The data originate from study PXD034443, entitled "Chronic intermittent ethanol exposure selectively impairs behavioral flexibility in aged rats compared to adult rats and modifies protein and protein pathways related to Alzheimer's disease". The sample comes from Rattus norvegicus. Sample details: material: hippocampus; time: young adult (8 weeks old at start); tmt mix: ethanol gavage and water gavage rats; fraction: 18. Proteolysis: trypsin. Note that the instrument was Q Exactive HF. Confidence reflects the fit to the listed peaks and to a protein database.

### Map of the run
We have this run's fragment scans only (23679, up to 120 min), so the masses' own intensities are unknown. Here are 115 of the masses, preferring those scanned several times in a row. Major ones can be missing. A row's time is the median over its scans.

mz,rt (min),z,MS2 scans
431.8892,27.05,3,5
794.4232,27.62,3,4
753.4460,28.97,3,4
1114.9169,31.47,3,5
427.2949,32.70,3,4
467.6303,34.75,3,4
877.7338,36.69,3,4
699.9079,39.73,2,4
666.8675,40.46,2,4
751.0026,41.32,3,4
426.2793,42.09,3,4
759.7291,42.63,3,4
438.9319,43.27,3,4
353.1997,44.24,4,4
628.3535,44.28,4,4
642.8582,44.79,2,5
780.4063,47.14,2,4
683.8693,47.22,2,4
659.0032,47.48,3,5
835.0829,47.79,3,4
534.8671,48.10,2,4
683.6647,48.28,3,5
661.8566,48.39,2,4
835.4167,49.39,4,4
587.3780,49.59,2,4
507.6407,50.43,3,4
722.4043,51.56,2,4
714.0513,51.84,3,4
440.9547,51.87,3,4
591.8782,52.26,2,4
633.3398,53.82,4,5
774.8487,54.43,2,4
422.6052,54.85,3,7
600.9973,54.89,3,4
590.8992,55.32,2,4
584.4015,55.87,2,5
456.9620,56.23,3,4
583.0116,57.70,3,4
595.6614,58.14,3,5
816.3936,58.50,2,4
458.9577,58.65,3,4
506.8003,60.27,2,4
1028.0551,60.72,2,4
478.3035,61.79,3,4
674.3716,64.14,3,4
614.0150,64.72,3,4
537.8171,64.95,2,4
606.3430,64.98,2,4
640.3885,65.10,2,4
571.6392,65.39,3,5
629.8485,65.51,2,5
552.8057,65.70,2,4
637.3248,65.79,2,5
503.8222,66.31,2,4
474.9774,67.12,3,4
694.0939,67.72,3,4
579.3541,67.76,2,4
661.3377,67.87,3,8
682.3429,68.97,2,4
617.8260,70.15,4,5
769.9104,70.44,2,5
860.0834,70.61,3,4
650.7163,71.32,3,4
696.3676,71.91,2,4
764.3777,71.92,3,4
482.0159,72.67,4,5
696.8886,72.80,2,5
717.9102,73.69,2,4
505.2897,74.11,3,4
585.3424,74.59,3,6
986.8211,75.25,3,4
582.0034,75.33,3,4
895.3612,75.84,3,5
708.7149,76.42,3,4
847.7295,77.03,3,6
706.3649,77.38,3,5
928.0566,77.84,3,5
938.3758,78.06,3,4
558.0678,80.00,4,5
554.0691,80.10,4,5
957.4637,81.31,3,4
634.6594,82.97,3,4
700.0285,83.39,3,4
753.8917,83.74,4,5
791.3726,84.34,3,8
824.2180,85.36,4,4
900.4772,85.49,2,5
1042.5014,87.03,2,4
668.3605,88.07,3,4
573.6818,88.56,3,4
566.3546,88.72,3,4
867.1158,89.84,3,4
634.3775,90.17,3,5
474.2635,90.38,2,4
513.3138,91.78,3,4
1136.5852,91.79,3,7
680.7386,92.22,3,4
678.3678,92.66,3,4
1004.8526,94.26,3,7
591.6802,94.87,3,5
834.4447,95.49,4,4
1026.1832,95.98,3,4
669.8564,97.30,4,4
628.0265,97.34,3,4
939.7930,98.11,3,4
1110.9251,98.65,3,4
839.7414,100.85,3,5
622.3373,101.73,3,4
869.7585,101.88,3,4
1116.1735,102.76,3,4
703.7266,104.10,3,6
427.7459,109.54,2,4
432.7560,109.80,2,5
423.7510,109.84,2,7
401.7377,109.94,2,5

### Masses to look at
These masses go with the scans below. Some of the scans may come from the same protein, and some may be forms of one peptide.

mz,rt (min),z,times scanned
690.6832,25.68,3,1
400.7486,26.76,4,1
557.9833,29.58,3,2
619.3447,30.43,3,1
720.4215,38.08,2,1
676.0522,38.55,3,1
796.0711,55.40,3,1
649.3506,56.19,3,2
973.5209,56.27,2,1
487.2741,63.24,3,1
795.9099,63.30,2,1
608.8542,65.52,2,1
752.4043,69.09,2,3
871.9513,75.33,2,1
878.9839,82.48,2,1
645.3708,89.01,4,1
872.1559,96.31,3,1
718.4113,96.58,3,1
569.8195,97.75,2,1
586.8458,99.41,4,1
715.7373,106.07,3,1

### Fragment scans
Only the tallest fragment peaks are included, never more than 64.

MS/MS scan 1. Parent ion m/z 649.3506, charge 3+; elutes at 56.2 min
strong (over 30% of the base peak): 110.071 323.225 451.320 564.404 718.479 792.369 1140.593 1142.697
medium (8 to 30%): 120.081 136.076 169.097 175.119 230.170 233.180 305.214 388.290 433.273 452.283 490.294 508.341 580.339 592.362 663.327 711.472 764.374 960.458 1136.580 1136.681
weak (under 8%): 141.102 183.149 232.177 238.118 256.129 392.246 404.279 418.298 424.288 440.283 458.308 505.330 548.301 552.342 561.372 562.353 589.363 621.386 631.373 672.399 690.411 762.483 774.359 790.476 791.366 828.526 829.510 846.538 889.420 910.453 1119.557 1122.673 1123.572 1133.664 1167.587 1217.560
Peak identities: 120.08 = F immonium, 238.12 = internal PAS-H2O, 256.13 = internal PAS, 305.21 = whole tag, 433.27 = b1, 451.32 = y1, 548.30 = b2, 564.40 = y2, 663.33 = b3, 711.47 = y3, 764.37 = a4, 774.36 = b4-H2O, 792.37 = b4, 889.42 = b5, 960.46 = b6, 1217.56 = b9-H2O
Possible peptides:
* (tmtpro)-QDDEPASSTFIK(tmtpro) (0.99)

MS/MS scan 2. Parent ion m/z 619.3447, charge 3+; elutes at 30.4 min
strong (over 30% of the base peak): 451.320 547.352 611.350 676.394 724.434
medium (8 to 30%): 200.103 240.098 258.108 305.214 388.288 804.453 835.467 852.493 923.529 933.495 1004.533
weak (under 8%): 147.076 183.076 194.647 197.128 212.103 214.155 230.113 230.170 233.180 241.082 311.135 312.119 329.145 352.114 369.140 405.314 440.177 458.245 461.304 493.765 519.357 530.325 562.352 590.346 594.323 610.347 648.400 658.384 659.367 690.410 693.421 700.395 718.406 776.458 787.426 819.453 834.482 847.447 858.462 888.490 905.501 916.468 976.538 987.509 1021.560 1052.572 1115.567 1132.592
Peak identities: 200.10 = internal AQ, 230.11 = internal EQ-CO, 240.10 = internal EQ-H2O, 258.11 = internal EQ, 305.21 = whole tag, 311.14 = internal QEA-H2O, 329.15 = internal QEA, 451.32 = y1, 458.25 = b5-H2O²⁺, 493.77 = b6-H2O²⁺, 519.36 = a2, 530.33 = b2-NH3, 547.35 = b2, 562.35 = internal K(tmtpro)E, 594.32 = y2-NH3, 611.35 = y2, 648.40 = a3, 658.38 = b3-H2O, 659.37 = b3-NH3, 676.39 = b3, 690.41 = internal K(tmtpro)EQ, 724.43 = y3, 776.46 = a4, 787.43 = b4-NH3, 804.45 = b4, 819.45 = internal K(tmtpro)EQE, 834.48 = y4-H2O, 835.47 = y4-NH3, 852.49 = y4, 905.50 = a5, 916.47 = b5-NH3, 923.53 = y5, 933.50 = b5, 976.54 = a6, 987.51 = b6-NH3, 1004.53 = b6, 1052.57 = y6, 1115.57 = b7-NH3, 1132.59 = b7
Possible peptides:
* NK(tmtpro)EQEAQIC(cam)K(tmtpro) (0.99)

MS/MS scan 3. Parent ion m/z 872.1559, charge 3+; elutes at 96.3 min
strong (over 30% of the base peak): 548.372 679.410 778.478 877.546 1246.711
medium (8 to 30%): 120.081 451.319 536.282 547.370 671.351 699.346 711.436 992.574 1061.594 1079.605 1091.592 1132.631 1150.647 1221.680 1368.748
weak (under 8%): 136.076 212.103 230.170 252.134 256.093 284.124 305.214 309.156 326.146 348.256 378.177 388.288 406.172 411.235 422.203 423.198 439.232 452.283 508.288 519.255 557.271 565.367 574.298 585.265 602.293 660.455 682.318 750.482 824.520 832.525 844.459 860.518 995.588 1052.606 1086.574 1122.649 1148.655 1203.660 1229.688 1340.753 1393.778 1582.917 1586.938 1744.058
Peak identities: 120.08 = F immonium, 136.08 = Y immonium, 212.10 = internal PGG, 252.13 = internal PPG, 305.21 = whole tag, 309.16 = internal PPGG, 326.15 = internal PGGN, 423.20 = internal PPGGN, 439.23 = internal PGGNL, 451.32 = y1, 452.28 = b1, 536.28 = internal PPGGNL, 548.37 = y2, 565.37 = b2, 602.29 = internal PGGNLY, 679.41 = b3, 711.44 = y3, 750.48 = a4, 778.48 = b4, 824.52 = y4, 860.52 = b5-NH3, 877.55 = b5, 992.57 = b6, 995.59 = y6, 1052.61 = y7, 1061.59 = b7-H2O, 1079.61 = b7, 1122.65 = a8, 1132.63 = b8-H2O, 1150.65 = b8, 1203.66 = b9-H2O, 1221.68 = b9, 1229.69 = y9-NH3, 1246.71 = y9, 1340.75 = a10, 1368.75 = b10, 1393.78 = y10
Possible peptides:
* (tmtpro)-FLNVVDSAAFPPGGNLYPK(tmtpro) (0.99)

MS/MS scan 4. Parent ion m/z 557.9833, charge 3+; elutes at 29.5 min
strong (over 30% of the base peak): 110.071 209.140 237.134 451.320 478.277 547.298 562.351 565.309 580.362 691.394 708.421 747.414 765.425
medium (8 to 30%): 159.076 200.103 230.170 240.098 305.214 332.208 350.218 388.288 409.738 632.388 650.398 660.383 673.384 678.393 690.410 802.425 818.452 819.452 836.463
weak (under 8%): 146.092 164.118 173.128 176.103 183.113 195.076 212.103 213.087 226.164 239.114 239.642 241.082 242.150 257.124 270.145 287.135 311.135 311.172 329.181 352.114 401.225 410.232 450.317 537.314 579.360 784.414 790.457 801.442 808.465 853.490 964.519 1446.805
Peak identities: 110.07 = H immonium, 159.08 = internal SA, 200.10 = internal AQ, 209.14 = a2, 226.16 = y1²⁺, 237.13 = b2, 239.64 = b4²⁺, 242.15 = internal IQ, 257.12 = internal QQ, 287.14 = internal SAQ, 305.21 = whole tag, 311.17 = internal IQS-H2O, 329.18 = internal IQS, 332.21 = b3-H2O, 350.22 = b3, 409.74 = y4-H2O²⁺, 410.23 = y4-NH3²⁺, 451.32 = y1, 478.28 = b4, 537.31 = a5, 547.30 = b5-H2O, 562.35 = y2-H2O, 565.31 = b5, 580.36 = y2, 650.40 = a6, 660.38 = b6-H2O, 678.39 = b6, 690.41 = y3-H2O, 691.39 = y3-NH3, 708.42 = y3, 747.41 = b7-H2O, 765.43 = b7, 808.47 = a8, 818.45 = b8-H2O, 836.46 = b8, 964.52 = b9
Possible peptides:
* HVIQSISAQQEK(tmtpro) (0.99)

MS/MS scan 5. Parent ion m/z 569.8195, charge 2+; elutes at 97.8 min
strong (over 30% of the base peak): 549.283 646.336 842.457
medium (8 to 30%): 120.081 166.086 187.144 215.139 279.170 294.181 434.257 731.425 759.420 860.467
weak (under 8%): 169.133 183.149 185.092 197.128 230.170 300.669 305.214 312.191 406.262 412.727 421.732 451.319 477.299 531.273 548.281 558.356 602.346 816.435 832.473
Peak identities: 120.08 = F immonium, 166.09 = y1, 187.14 = internal IT-CO, 197.13 = internal IT-H2O, 215.14 = internal IT, 279.17 = y2, 294.18 = internal PIT-H2O, 305.21 = whole tag, 312.19 = internal PIT, 406.26 = a1, 434.26 = b1, 531.27 = b2-H2O, 549.28 = b2, 646.34 = b3, 731.43 = a4, 759.42 = b4, 832.47 = a5, 842.46 = b5-H2O, 860.47 = b5
Possible peptides:
* (tmtpro)-EDPITLF (0.99)

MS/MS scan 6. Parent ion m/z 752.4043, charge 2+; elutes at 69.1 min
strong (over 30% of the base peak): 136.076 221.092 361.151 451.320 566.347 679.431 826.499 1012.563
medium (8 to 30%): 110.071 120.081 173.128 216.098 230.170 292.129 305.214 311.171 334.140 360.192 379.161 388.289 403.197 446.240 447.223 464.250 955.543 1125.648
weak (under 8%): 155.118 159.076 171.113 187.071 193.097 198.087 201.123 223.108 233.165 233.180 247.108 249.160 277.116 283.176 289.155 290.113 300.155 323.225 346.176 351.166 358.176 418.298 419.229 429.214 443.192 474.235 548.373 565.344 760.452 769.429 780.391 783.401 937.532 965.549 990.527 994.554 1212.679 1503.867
Peak identities: 120.08 = F immonium, 136.08 = Y immonium, 159.08 = internal AS, 171.11 = internal IG, 173.13 = internal SI-CO, 187.07 = internal GE, 193.10 = a2, 198.09 = internal GAS-H2O, 201.12 = internal SI, 216.10 = internal GAS, 221.09 = b2, 292.13 = b3, 300.16 = internal IGE, 305.21 = whole tag, 334.14 = internal GEF, 351.17 = a4, 361.15 = b4-H2O, 379.16 = b4, 447.22 = internal IGEF, 451.32 = y1, 474.24 = b5-H2O, 566.35 = y2, 679.43 = y3, 826.50 = y4, 937.53 = y5-H2O, 955.54 = y5, 994.55 = y6-H2O, 1012.56 = y6, 1125.65 = y7, 1212.68 = y8
Possible peptides:
* YGASIGEFIDK(tmtpro) (0.99)

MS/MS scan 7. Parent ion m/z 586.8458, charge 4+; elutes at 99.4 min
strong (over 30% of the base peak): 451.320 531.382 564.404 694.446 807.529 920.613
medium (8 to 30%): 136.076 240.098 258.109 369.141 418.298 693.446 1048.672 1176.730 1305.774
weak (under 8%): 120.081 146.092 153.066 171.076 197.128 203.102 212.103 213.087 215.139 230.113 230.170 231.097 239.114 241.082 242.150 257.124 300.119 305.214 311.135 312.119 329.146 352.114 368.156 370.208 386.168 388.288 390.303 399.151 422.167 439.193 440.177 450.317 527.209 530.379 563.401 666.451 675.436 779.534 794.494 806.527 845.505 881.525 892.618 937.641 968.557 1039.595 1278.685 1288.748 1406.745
Peak identities: 136.08 = Y immonium, 203.10 = internal TE-CO, 213.09 = internal TE-H2O, 230.11 = internal QE-CO, 231.10 = internal TE, 240.10 = internal QE-H2O, 242.15 = internal LQ, 257.12 = internal QQ, 258.11 = internal QE, 305.21 = whole tag, 311.14 = internal QEA-H2O, 329.15 = internal QEA, 368.16 = internal QQE-H2O, 370.21 = internal LQQ, 386.17 = internal QQE, 390.30 = a1, 418.30 = b1, 451.32 = y1, 531.38 = b2, 564.40 = y2, 666.45 = a3, 675.44 = y3-H2O, 693.45 = y3, 694.45 = b3, 779.53 = a4, 794.49 = y4, 807.53 = b4, 881.53 = y5, 892.62 = a5, 920.61 = b5, 968.56 = y6, 1039.60 = y7, 1048.67 = b6, 1176.73 = b7, 1278.69 = y9-H2O, 1288.75 = b8-NH3, 1305.77 = b8, 1406.75 = y10-H2O
Possible peptides:
* (tmtpro)-LLYLLQQEASSTELK(tmtpro) (0.99)

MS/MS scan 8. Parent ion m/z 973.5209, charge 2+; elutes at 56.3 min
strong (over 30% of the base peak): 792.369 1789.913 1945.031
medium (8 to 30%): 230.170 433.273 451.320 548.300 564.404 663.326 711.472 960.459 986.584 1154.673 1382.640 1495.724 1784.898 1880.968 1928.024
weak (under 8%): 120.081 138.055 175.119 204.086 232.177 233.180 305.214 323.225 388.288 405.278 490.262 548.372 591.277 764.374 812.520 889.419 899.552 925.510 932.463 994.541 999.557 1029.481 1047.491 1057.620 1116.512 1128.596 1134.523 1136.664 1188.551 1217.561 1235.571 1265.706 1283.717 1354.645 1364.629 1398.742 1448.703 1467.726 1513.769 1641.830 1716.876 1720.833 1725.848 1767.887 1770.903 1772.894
The same neutral mass as scan 1, at another charge and at about the same time. The peaks in common include that scan's b2, b3, b4, b5, b6, y1, y2 and y3.
Peak identities: 120.08 = F immonium, 305.21 = whole tag, 405.28 = a1, 433.27 = b1, 451.32 = y1, 548.30 = b2, 564.40 = y2, 591.28 = internal PASSTF, 663.33 = b3, 711.47 = y3, 764.37 = a4, 792.37 = b4, 812.52 = y4, 889.42 = b5, 899.55 = y5, 932.46 = a6, 960.46 = b6, 986.58 = y6, 1029.48 = b7-H2O, 1047.49 = b7, 1057.62 = y7, 1116.51 = b8-H2O, 1134.52 = b8, 1136.66 = y8-H2O, 1154.67 = y8, 1217.56 = b9-H2O, 1235.57 = b9, 1265.71 = y9-H2O, 1283.72 = y9, 1354.65 = a10, 1364.63 = b10-H2O, 1382.64 = b10, 1398.74 = y10, 1467.73 = a11, 1495.72 = b11, 1513.77 = y11
Possible peptides:
* (tmtpro)-QDDEPASSTFIK(tmtpro) (0.99)

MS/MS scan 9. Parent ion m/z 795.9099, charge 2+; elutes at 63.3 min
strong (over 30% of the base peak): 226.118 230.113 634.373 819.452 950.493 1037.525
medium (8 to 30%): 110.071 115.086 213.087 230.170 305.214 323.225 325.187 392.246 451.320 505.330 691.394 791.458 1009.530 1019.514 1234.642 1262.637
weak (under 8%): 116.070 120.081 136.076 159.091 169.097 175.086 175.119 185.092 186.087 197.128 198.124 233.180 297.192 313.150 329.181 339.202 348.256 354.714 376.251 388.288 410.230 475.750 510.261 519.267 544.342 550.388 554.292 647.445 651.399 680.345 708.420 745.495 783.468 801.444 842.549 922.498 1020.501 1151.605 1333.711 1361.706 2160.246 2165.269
Peak identities: 185.09 = internal SP, 186.09 = internal GQ, 197.13 = internal VP, 198.12 = internal PQ-CO, 213.09 = y2-NH3, 226.12 = internal PQ, 230.11 = y2, 305.21 = whole tag, 313.15 = internal SPQ, 325.19 = internal PQV, 329.18 = y3, 392.25 = b1, 505.33 = b2, 554.29 = y5, 634.37 = b3, 691.39 = b4, 791.46 = a5, 801.44 = b5-H2O, 819.45 = b5, 922.50 = a6, 950.49 = b6, 1009.53 = a7, 1019.51 = b7-H2O, 1020.50 = b7-NH3, 1037.53 = b7, 1234.64 = a9, 1262.64 = b9, 1333.71 = a10, 1361.71 = b10
Possible peptides:
* (tmtpro)-SLEGQMSPQVPN (0.99)

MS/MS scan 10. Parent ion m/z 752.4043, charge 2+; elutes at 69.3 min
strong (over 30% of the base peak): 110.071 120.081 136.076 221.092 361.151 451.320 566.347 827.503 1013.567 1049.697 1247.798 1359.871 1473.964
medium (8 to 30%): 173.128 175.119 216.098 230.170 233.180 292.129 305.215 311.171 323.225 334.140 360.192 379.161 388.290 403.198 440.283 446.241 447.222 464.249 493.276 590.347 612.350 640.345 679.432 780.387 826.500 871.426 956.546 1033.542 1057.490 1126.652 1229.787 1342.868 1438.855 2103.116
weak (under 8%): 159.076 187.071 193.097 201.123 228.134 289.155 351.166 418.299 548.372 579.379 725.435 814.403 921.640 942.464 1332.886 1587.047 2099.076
The same precursor as scan 6 and at about the same time. Shared peaks include that scan's b2, b3, b4, y1, y2, y3 and y4.
Peak identities: 120.08 = F immonium, 136.08 = Y immonium, 193.10 = a2, 216.10 = internal GAS, 221.09 = b2, 292.13 = b3, 305.22 = whole tag, 334.14 = internal GEF, 351.17 = a4, 361.15 = b4-H2O, 379.16 = b4, 447.22 = internal IGEF, 451.32 = y1, 566.35 = y2, 679.43 = y3, 826.50 = y4
Possible peptides:
* YGASIGEFIDK(tmtpro) (0.99)

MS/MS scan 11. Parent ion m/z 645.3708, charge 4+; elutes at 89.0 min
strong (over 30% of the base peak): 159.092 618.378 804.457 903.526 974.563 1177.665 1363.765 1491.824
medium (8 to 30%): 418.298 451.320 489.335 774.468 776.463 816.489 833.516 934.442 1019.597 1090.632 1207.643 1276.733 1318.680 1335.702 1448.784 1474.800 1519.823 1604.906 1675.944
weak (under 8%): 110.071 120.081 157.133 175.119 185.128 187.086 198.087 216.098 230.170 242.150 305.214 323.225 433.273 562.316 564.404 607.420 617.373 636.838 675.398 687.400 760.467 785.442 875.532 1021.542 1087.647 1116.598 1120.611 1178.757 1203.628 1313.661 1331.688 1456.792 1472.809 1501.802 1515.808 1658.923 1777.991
Peak identities: 157.13 = internal AI-CO, 159.09 = W immonium, 175.12 = y1, 185.13 = internal AI, 198.09 = internal QS-H2O, 216.10 = internal QS, 242.15 = internal IQ, 305.21 = whole tag, 418.30 = b1, 489.34 = b2, 607.42 = y2, 618.38 = b3, 776.46 = a4, 804.46 = b4, 816.49 = y4-NH3, 833.52 = y4, 875.53 = a5, 903.53 = b5, 974.56 = b6, 1019.60 = y5, 1087.65 = b7, 1090.63 = y6, 1177.67 = y7, 1276.73 = y8, 1363.77 = y9, 1474.80 = y10-NH3, 1491.82 = y10, 1604.91 = y11, 1658.92 = y12-NH3, 1675.94 = y12
Possible peptides:
* (tmtpro)-LAEWVAIQSVSAWPEK(tmtpro)R (0.99)

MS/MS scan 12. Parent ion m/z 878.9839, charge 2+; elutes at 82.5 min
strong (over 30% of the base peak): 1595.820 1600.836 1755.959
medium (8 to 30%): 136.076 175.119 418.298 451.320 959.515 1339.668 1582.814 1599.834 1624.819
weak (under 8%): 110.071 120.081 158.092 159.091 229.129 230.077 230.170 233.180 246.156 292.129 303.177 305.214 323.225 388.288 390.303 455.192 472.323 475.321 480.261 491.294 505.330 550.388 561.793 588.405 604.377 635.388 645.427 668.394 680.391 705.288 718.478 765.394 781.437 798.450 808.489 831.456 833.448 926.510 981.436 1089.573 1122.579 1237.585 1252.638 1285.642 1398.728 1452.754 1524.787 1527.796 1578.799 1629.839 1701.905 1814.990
Peak identities: 136.08 = Y immonium, 158.09 = y1-NH3, 175.12 = y1, 229.13 = y2-NH3, 246.16 = y2, 305.21 = whole tag, 390.30 = a1, 418.30 = b1, 455.19 = internal YYQ, 472.32 = y4, 505.33 = b2, 635.39 = y5, 668.39 = b3, 798.45 = y6, 831.46 = b4, 926.51 = y7, 959.52 = b5, 1089.57 = y8, 1122.58 = b6, 1252.64 = y9, 1285.64 = b7, 1339.67 = y10, 1398.73 = b8
Possible peptides:
* (tmtpro)-ISYYQYYLIAR (0.99)

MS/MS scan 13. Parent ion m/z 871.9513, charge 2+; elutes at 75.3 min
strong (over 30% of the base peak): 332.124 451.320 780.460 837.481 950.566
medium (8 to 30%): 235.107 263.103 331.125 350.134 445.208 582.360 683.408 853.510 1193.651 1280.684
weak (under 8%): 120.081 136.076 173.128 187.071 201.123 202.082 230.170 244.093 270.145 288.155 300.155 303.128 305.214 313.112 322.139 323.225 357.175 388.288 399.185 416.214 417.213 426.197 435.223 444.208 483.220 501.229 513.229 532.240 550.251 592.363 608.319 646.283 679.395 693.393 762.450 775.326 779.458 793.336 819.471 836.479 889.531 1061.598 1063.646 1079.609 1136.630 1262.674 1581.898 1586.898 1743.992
Peak identities: 120.08 = F immonium, 173.13 = internal SI-CO, 187.07 = internal GE, 201.12 = internal SI, 202.08 = internal SGG, 235.11 = a2, 244.09 = internal GGE, 263.10 = b2, 270.15 = internal SIS-H2O, 288.16 = internal SIS, 300.16 = internal GEL, 305.21 = whole tag, 322.14 = a3, 331.13 = internal SGGE, 332.12 = b3-H2O, 350.13 = b3, 357.18 = internal GGEL, 435.22 = internal FSIS, 445.21 = b4-H2O, 451.32 = y1, 532.24 = b5-H2O, 550.25 = b5, 582.36 = y2, 646.28 = b7-H2O, 683.41 = y3, 762.45 = y4-H2O, 775.33 = b8-H2O, 780.46 = y4, 793.34 = b8, 819.47 = y5-H2O, 837.48 = y5, 950.57 = y6, 1061.60 = y7-H2O, 1079.61 = y7, 1136.63 = y8, 1193.65 = y9, 1262.67 = y10-H2O, 1280.68 = y10
Possible peptides:
* DFSISGGELGPTMK(tmtpro) (0.99)

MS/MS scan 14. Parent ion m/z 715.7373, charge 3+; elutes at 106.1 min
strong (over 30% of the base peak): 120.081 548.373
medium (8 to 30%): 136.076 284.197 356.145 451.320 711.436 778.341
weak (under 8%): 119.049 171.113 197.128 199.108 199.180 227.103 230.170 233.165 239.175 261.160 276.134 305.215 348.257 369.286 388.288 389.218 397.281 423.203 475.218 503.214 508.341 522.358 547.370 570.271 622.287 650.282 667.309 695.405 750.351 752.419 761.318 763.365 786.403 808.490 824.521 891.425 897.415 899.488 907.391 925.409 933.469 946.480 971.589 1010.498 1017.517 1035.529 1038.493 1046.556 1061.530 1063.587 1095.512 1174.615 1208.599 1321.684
Peak identities: 120.08 = F immonium, 136.08 = Y immonium, 171.11 = b2, 199.11 = internal PE-CO, 227.10 = internal PE, 233.17 = internal FL-CO, 261.16 = internal FL, 276.13 = internal FQ, 284.20 = b3, 305.22 = whole tag, 356.15 = internal PEE, 369.29 = a4, 389.22 = internal QFL, 397.28 = b4, 423.20 = internal FFQ, 451.32 = y1, 503.21 = internal PEEF, 548.37 = y2, 570.27 = internal FFQF, 650.28 = internal PEEFF, 711.44 = y3, 752.42 = b7, 778.34 = internal PEEFFQ, 824.52 = y4, 899.49 = b8, 971.59 = y5, 1046.56 = b9, 1174.62 = b10, 1321.68 = b11
Possible peptides:
* LGLIPEEFFQFLYPK(tmtpro) (0.99)

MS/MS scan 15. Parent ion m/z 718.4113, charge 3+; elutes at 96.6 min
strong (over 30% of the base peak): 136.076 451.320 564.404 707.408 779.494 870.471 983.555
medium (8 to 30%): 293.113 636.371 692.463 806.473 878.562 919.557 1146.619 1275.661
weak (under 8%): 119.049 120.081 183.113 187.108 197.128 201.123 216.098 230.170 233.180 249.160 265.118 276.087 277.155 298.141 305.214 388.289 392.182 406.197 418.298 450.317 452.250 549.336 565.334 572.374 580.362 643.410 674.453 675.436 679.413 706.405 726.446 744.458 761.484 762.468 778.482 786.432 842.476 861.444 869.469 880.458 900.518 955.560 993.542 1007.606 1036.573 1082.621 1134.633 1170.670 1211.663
Peak identities: 136.08 = Y immonium, 187.11 = internal VS, 216.10 = internal SQ, 249.16 = internal YL-CO, 265.12 = internal YE-CO, 277.16 = internal YL, 293.11 = internal YE, 305.21 = whole tag, 392.18 = internal YEV, 406.20 = internal LYE, 451.32 = y1, 452.25 = b1, 564.40 = y2, 565.33 = b2, 572.37 = b3-CH4SO, 636.37 = b3, 643.41 = b4-CH4SO, 674.45 = y3-H2O, 675.44 = y3-NH3, 679.41 = a4, 692.46 = y3, 707.41 = b4, 761.48 = y4-H2O, 762.47 = y4-NH3, 779.49 = y4, 786.43 = y11-NH3²⁺, 806.47 = b5-CH4SO, 842.48 = a5, 870.47 = b5, 878.56 = y5, 919.56 = b6-CH4SO, 955.56 = a6, 983.56 = b6, 1007.61 = y6, 1082.62 = b7-CH4SO, 1146.62 = b7, 1170.67 = y7, 1211.66 = b8-CH4SO, 1275.66 = b8
Possible peptides:
* (tmtpro)-M(ox)LAAYLYEVSQLK(tmtpro) (0.99)

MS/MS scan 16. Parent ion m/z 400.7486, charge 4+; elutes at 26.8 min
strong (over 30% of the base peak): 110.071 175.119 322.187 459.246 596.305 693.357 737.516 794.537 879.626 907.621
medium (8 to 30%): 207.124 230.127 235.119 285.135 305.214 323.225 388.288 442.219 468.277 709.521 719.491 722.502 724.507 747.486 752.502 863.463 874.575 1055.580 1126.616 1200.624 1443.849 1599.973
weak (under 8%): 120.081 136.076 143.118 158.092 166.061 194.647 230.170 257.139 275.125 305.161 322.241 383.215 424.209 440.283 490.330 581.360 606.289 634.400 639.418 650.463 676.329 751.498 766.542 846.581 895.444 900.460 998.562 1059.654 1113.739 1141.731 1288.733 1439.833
Peak identities: 110.07 = H immonium, 120.08 = F immonium, 158.09 = y1-NH3, 175.12 = y1, 207.12 = internal PH-CO, 230.13 = y3²⁺, 235.12 = internal PH, 257.14 = internal HF-CO, 275.13 = internal HH, 285.14 = internal HF, 305.16 = y2-NH3, 305.21 = whole tag, 322.19 = y2, 442.22 = y3-NH3, 459.25 = y3, 596.31 = y4, 676.33 = y5-NH3, 693.36 = y5, 709.52 = a1, 737.52 = b1, 766.54 = a2, 794.54 = b2, 863.46 = y7, 879.63 = a3, 907.62 = b3, 1113.74 = a5, 1141.73 = b5, 1599.97 = p
Possible peptides:
* (tmtpro)-K(tmtpro)GIPHHFR (0.99)

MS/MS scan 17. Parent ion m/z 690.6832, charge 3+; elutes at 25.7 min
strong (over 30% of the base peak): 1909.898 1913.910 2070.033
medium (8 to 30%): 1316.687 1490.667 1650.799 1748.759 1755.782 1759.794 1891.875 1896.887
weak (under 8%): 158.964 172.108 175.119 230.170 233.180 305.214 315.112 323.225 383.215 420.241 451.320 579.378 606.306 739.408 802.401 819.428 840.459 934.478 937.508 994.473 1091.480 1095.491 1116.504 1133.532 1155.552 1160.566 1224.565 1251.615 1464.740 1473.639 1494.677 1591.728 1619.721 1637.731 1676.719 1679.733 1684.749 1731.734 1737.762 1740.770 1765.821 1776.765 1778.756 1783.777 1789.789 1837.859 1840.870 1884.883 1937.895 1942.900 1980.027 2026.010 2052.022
Peak identities: 305.21 = whole tag, 420.24 = b1, 451.32 = y1, 579.38 = y2, 606.31 = b3, 739.41 = y3, 802.40 = b5-NH3, 819.43 = b5, 840.46 = y4, 937.51 = y5, 1116.50 = b8-NH3, 1133.53 = b8, 1251.62 = y8, 1464.74 = y10, 1591.73 = a12, 1619.72 = b12, 1650.80 = y12, 2070.03 = p
Possible peptides:
* (tmtpro)-DGEGRPGC(cam)PTC(cam)QK(tmtpro) (0.90)

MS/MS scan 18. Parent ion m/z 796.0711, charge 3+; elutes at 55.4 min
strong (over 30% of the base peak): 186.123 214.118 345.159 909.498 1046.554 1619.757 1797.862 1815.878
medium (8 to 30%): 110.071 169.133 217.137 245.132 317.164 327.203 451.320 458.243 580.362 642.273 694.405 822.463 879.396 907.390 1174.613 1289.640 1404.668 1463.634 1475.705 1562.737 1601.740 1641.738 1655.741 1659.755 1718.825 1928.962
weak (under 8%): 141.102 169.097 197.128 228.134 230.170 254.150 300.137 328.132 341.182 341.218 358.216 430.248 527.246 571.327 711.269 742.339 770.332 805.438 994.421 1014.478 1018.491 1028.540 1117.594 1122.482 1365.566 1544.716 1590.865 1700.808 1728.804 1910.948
Peak identities: 110.07 = H immonium, 169.13 = internal PV-CO, 186.12 = a2, 197.13 = internal PV, 214.12 = b2, 217.14 = internal ML-CO, 245.13 = internal ML, 254.15 = internal PVG, 317.16 = a3, 328.13 = b3-NH3, 341.18 = internal PVGS, 345.16 = b3, 358.22 = internal MLL, 430.25 = a4, 451.32 = y1, 458.24 = b4, 527.25 = internal PVGSAD, 571.33 = b5, 580.36 = y2, 694.41 = y3, 805.44 = y4-NH3, 822.46 = y4, 909.50 = y5, 1028.54 = y6-H2O, 1046.55 = y6, 1117.59 = y7, 1174.61 = y8, 1289.64 = y9, 1404.67 = y10, 1475.71 = y11, 1544.72 = y12-H2O, 1562.74 = y12, 1601.74 = y13-H2O, 1619.76 = y13, 1700.81 = y14-H2O, 1718.83 = y14, 1797.86 = y15-H2O, 1815.88 = y15, 1910.95 = y16-H2O, 1928.96 = y16
Possible peptides:
* NVMLLPVGSADDGAHSQNEK(tmtpro) (0.99)

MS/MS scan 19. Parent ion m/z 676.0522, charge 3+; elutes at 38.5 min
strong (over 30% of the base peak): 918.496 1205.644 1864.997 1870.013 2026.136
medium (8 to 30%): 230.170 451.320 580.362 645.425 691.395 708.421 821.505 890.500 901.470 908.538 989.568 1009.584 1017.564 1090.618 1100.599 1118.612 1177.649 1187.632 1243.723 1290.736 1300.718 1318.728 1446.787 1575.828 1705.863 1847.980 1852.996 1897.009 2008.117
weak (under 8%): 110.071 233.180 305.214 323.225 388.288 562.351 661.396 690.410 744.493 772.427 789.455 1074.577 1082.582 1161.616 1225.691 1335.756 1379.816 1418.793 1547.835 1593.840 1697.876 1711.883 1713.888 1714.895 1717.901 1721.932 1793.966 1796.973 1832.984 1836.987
Peak identities: 305.21 = whole tag, 451.32 = y1, 562.35 = y2-H2O, 580.36 = y2, 661.40 = b3, 690.41 = y3-H2O, 691.40 = y3-NH3, 708.42 = y3, 772.43 = b4-NH3, 789.46 = b4, 821.51 = y4, 890.50 = a5, 901.47 = b5-NH3, 908.54 = y5, 918.50 = b5, 989.57 = a6, 1009.58 = y6, 1017.56 = b6, 1090.62 = a7, 1100.60 = b7-H2O, 1118.61 = b7, 1177.65 = a8, 1187.63 = b8-H2O, 1205.64 = b8, 1290.74 = a9, 1300.72 = b9-H2O, 1318.73 = b9, 1418.79 = a10, 1446.79 = b10, 1547.84 = y11-H2O, 1575.83 = b11, 2026.14 = p
Possible peptides:
* (tmtpro)-RAEQEVTSLQEK(tmtpro) (0.99)

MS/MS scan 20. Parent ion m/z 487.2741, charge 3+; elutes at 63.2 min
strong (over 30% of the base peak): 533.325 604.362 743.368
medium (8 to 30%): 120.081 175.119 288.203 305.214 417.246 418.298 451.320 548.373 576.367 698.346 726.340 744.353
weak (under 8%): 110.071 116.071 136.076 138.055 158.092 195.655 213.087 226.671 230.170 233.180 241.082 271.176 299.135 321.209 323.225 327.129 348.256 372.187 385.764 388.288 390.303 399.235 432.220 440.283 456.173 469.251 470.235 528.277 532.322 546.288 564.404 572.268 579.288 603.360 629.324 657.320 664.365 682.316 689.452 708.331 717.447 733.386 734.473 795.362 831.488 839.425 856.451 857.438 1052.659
Peak identities: 158.09 = y1-NH3, 175.12 = y1, 213.09 = internal T(-h2o)E, 271.18 = y2-NH3, 288.20 = y2, 305.21 = whole tag, 327.13 = internal NT(-h2o)E, 372.19 = y6²⁺, 390.30 = a1, 399.24 = y3-H2O, 417.25 = y3, 418.30 = b1, 456.17 = internal NT(-h2o)EE, 528.28 = y4-H2O, 533.33 = b2, 546.29 = y4, 576.37 = a3, 604.36 = b3, 629.32 = y5, 689.45 = a4, 717.45 = b4, 726.34 = y6-NH3, 743.37 = y6, 831.49 = b5, 839.43 = y7-NH3, 856.45 = y7
Possible peptides:
* (tmtpro)-IDALNT(-h2o)EELR (0.85)

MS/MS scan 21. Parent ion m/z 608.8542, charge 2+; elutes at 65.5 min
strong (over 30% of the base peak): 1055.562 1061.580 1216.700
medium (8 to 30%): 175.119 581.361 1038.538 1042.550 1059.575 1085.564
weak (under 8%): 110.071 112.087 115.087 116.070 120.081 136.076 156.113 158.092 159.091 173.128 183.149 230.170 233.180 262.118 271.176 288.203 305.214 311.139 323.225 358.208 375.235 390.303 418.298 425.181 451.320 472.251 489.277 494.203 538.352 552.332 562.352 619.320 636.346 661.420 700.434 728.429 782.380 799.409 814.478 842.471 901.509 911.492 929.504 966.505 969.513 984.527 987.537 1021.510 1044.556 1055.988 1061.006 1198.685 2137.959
Peak identities: 112.09 = R-NH3 immonium, 120.08 = F immonium, 136.08 = Y immonium, 158.09 = y1-NH3, 175.12 = y1, 271.18 = y2-NH3, 288.20 = y2, 305.21 = whole tag, 358.21 = y3-NH3, 375.24 = y3, 390.30 = a1, 418.30 = b1, 425.18 = internal YFN, 472.25 = y4-NH3, 489.28 = y4, 581.36 = b2, 619.32 = y5-NH3, 636.35 = y5, 700.43 = a3, 728.43 = b3, 782.38 = y6-NH3, 799.41 = y6, 814.48 = a4, 842.47 = b4, 901.51 = a5, 911.49 = b5-H2O, 929.50 = b5, 1216.70 = p
Possible peptides:
* (tmtpro)-LYFNSLR (0.99)

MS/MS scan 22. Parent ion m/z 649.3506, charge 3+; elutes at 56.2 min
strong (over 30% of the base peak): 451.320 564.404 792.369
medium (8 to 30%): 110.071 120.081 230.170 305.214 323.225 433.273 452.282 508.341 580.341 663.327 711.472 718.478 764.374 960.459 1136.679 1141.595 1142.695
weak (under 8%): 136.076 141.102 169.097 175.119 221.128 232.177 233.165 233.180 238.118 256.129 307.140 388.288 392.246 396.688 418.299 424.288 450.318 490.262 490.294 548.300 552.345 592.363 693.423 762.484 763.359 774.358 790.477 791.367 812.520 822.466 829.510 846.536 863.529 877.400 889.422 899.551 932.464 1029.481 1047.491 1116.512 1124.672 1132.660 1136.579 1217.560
The same precursor as scan 1 and at about the same time. Recurring here: that scan's b2, b3, b4, b5, b6, y1, y2 and y3.
Peak identities: 120.08 = F immonium, 141.10 = internal PA-CO, 169.10 = internal PA, 238.12 = internal PAS-H2O, 256.13 = internal PAS, 305.21 = whole tag, 433.27 = b1, 451.32 = y1, 548.30 = b2, 564.40 = y2, 663.33 = b3, 711.47 = y3, 764.37 = a4, 774.36 = b4-H2O, 792.37 = b4, 812.52 = y4, 889.42 = b5, 899.55 = y5, 932.46 = a6, 960.46 = b6, 1029.48 = b7-H2O, 1047.49 = b7, 1116.51 = b8-H2O, 1217.56 = b9-H2O
Possible peptides:
* (tmtpro)-QDDEPASSTFIK(tmtpro) (0.99)

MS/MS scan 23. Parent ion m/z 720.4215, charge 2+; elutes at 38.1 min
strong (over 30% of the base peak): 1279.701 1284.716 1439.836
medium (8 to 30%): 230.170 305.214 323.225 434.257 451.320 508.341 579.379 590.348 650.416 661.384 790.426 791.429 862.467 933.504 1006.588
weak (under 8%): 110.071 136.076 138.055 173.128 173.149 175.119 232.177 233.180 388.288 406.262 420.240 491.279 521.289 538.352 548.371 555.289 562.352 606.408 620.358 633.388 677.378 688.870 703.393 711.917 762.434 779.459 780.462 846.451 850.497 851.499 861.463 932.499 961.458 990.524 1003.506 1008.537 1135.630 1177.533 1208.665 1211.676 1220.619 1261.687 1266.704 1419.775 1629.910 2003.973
Peak identities: 305.21 = whole tag, 406.26 = a1, 434.26 = b1, 451.32 = y1, 491.28 = b2, 508.34 = y2, 562.35 = a3, 579.38 = y3, 590.35 = b3, 633.39 = y4-NH3, 650.42 = y4, 661.38 = b4, 762.43 = y5-NH3, 779.46 = y5, 790.43 = b5, 791.43 = b5+i, 850.50 = y6, 861.46 = b6, 932.50 = b7, 1006.59 = y8, 1439.84 = p
Possible peptides:
* (tmtpro)-Q(deam)GVAEAAGK(tmtpro) (0.99)

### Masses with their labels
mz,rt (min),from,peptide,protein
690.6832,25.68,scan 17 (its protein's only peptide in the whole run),(tmtpro)-DGEGRPGC(cam)PTC(cam)QK(tmtpro),Wdr81 (rests on one peptide)
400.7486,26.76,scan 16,(tmtpro)-K(tmtpro)GIPHHFR,Evi5
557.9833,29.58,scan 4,HVIQSISAQQEK(tmtpro),Atp5pb
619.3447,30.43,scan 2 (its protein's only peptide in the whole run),NK(tmtpro)EQEAQIC(cam)K(tmtpro),Gjc3 (rests on one peptide)
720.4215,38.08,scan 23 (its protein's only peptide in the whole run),(tmtpro)-Q(deam)GVAEAAGK(tmtpro),Snca (rests on one peptide)
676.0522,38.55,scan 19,(tmtpro)-RAEQEVTSLQEK(tmtpro),Evi5
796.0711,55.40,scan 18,NVMLLPVGSADDGAHSQNEK(tmtpro),Cndp2
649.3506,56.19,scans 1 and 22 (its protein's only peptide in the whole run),(tmtpro)-QDDEPASSTFIK(tmtpro),Mrps15 (rests on one peptide)
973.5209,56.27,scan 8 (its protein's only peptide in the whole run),(tmtpro)-QDDEPASSTFIK(tmtpro),Mrps15 (rests on one peptide)
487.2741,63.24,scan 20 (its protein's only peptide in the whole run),(tmtpro)-IDALNT(-h2o)EELR,Oxr1 (rests on one peptide)
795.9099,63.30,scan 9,(tmtpro)-SLEGQMSPQVPN,Rtn3
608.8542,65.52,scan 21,(tmtpro)-LYFNSLR,Pdp1
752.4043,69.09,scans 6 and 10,YGASIGEFIDK(tmtpro),Atp5pb
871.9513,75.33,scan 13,DFSISGGELGPTMK(tmtpro),Acsbg1
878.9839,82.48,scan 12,(tmtpro)-ISYYQYYLIAR,Acsbg1
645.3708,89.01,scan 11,(tmtpro)-LAEWVAIQSVSAWPEK(tmtpro)R,Cndp2
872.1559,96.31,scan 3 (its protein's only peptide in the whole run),(tmtpro)-FLNVVDSAAFPPGGNLYPK(tmtpro),Sdcbp (rests on one peptide)
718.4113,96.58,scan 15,(tmtpro)-M(ox)LAAYLYEVSQLK(tmtpro),Cndp2
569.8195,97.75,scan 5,(tmtpro)-EDPITLF,Ganab
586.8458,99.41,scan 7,(tmtpro)-LLYLLQQEASSTELK(tmtpro),Armc8
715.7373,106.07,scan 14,LGLIPEEFFQFLYPK(tmtpro),Atp5pb

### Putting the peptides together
- Scans 4, 6, 10 and 14: 3 peptides of ATP synthase peripheral stalk subunit b, mitochondrial (Atp5pb, P19511). These scans cover residues 56-70, 116-126 and 222-233 of its 256 residues.
- Scans 11, 15 and 18: 3 peptides of Cytosolic non-specific dipeptidase (Cndp2, Q6Q0N1). These scans cover residues 22-38, 431-450 and 462-474 of its 475 residues.
- Scans 12 and 13: 2 peptides of Long-chain-fatty-acid--CoA ligase ACSBG1 (Acsbg1, Q924N5). These scans cover residues 130-140 and 685-698 of its 721 residues.
- Scans 16 and 19: 2 peptides of Ecotropic viral integration site 5 (Evi5, A0A8I5ZM01). These scans cover residues 190-197 and 691-702 of its 897 residues.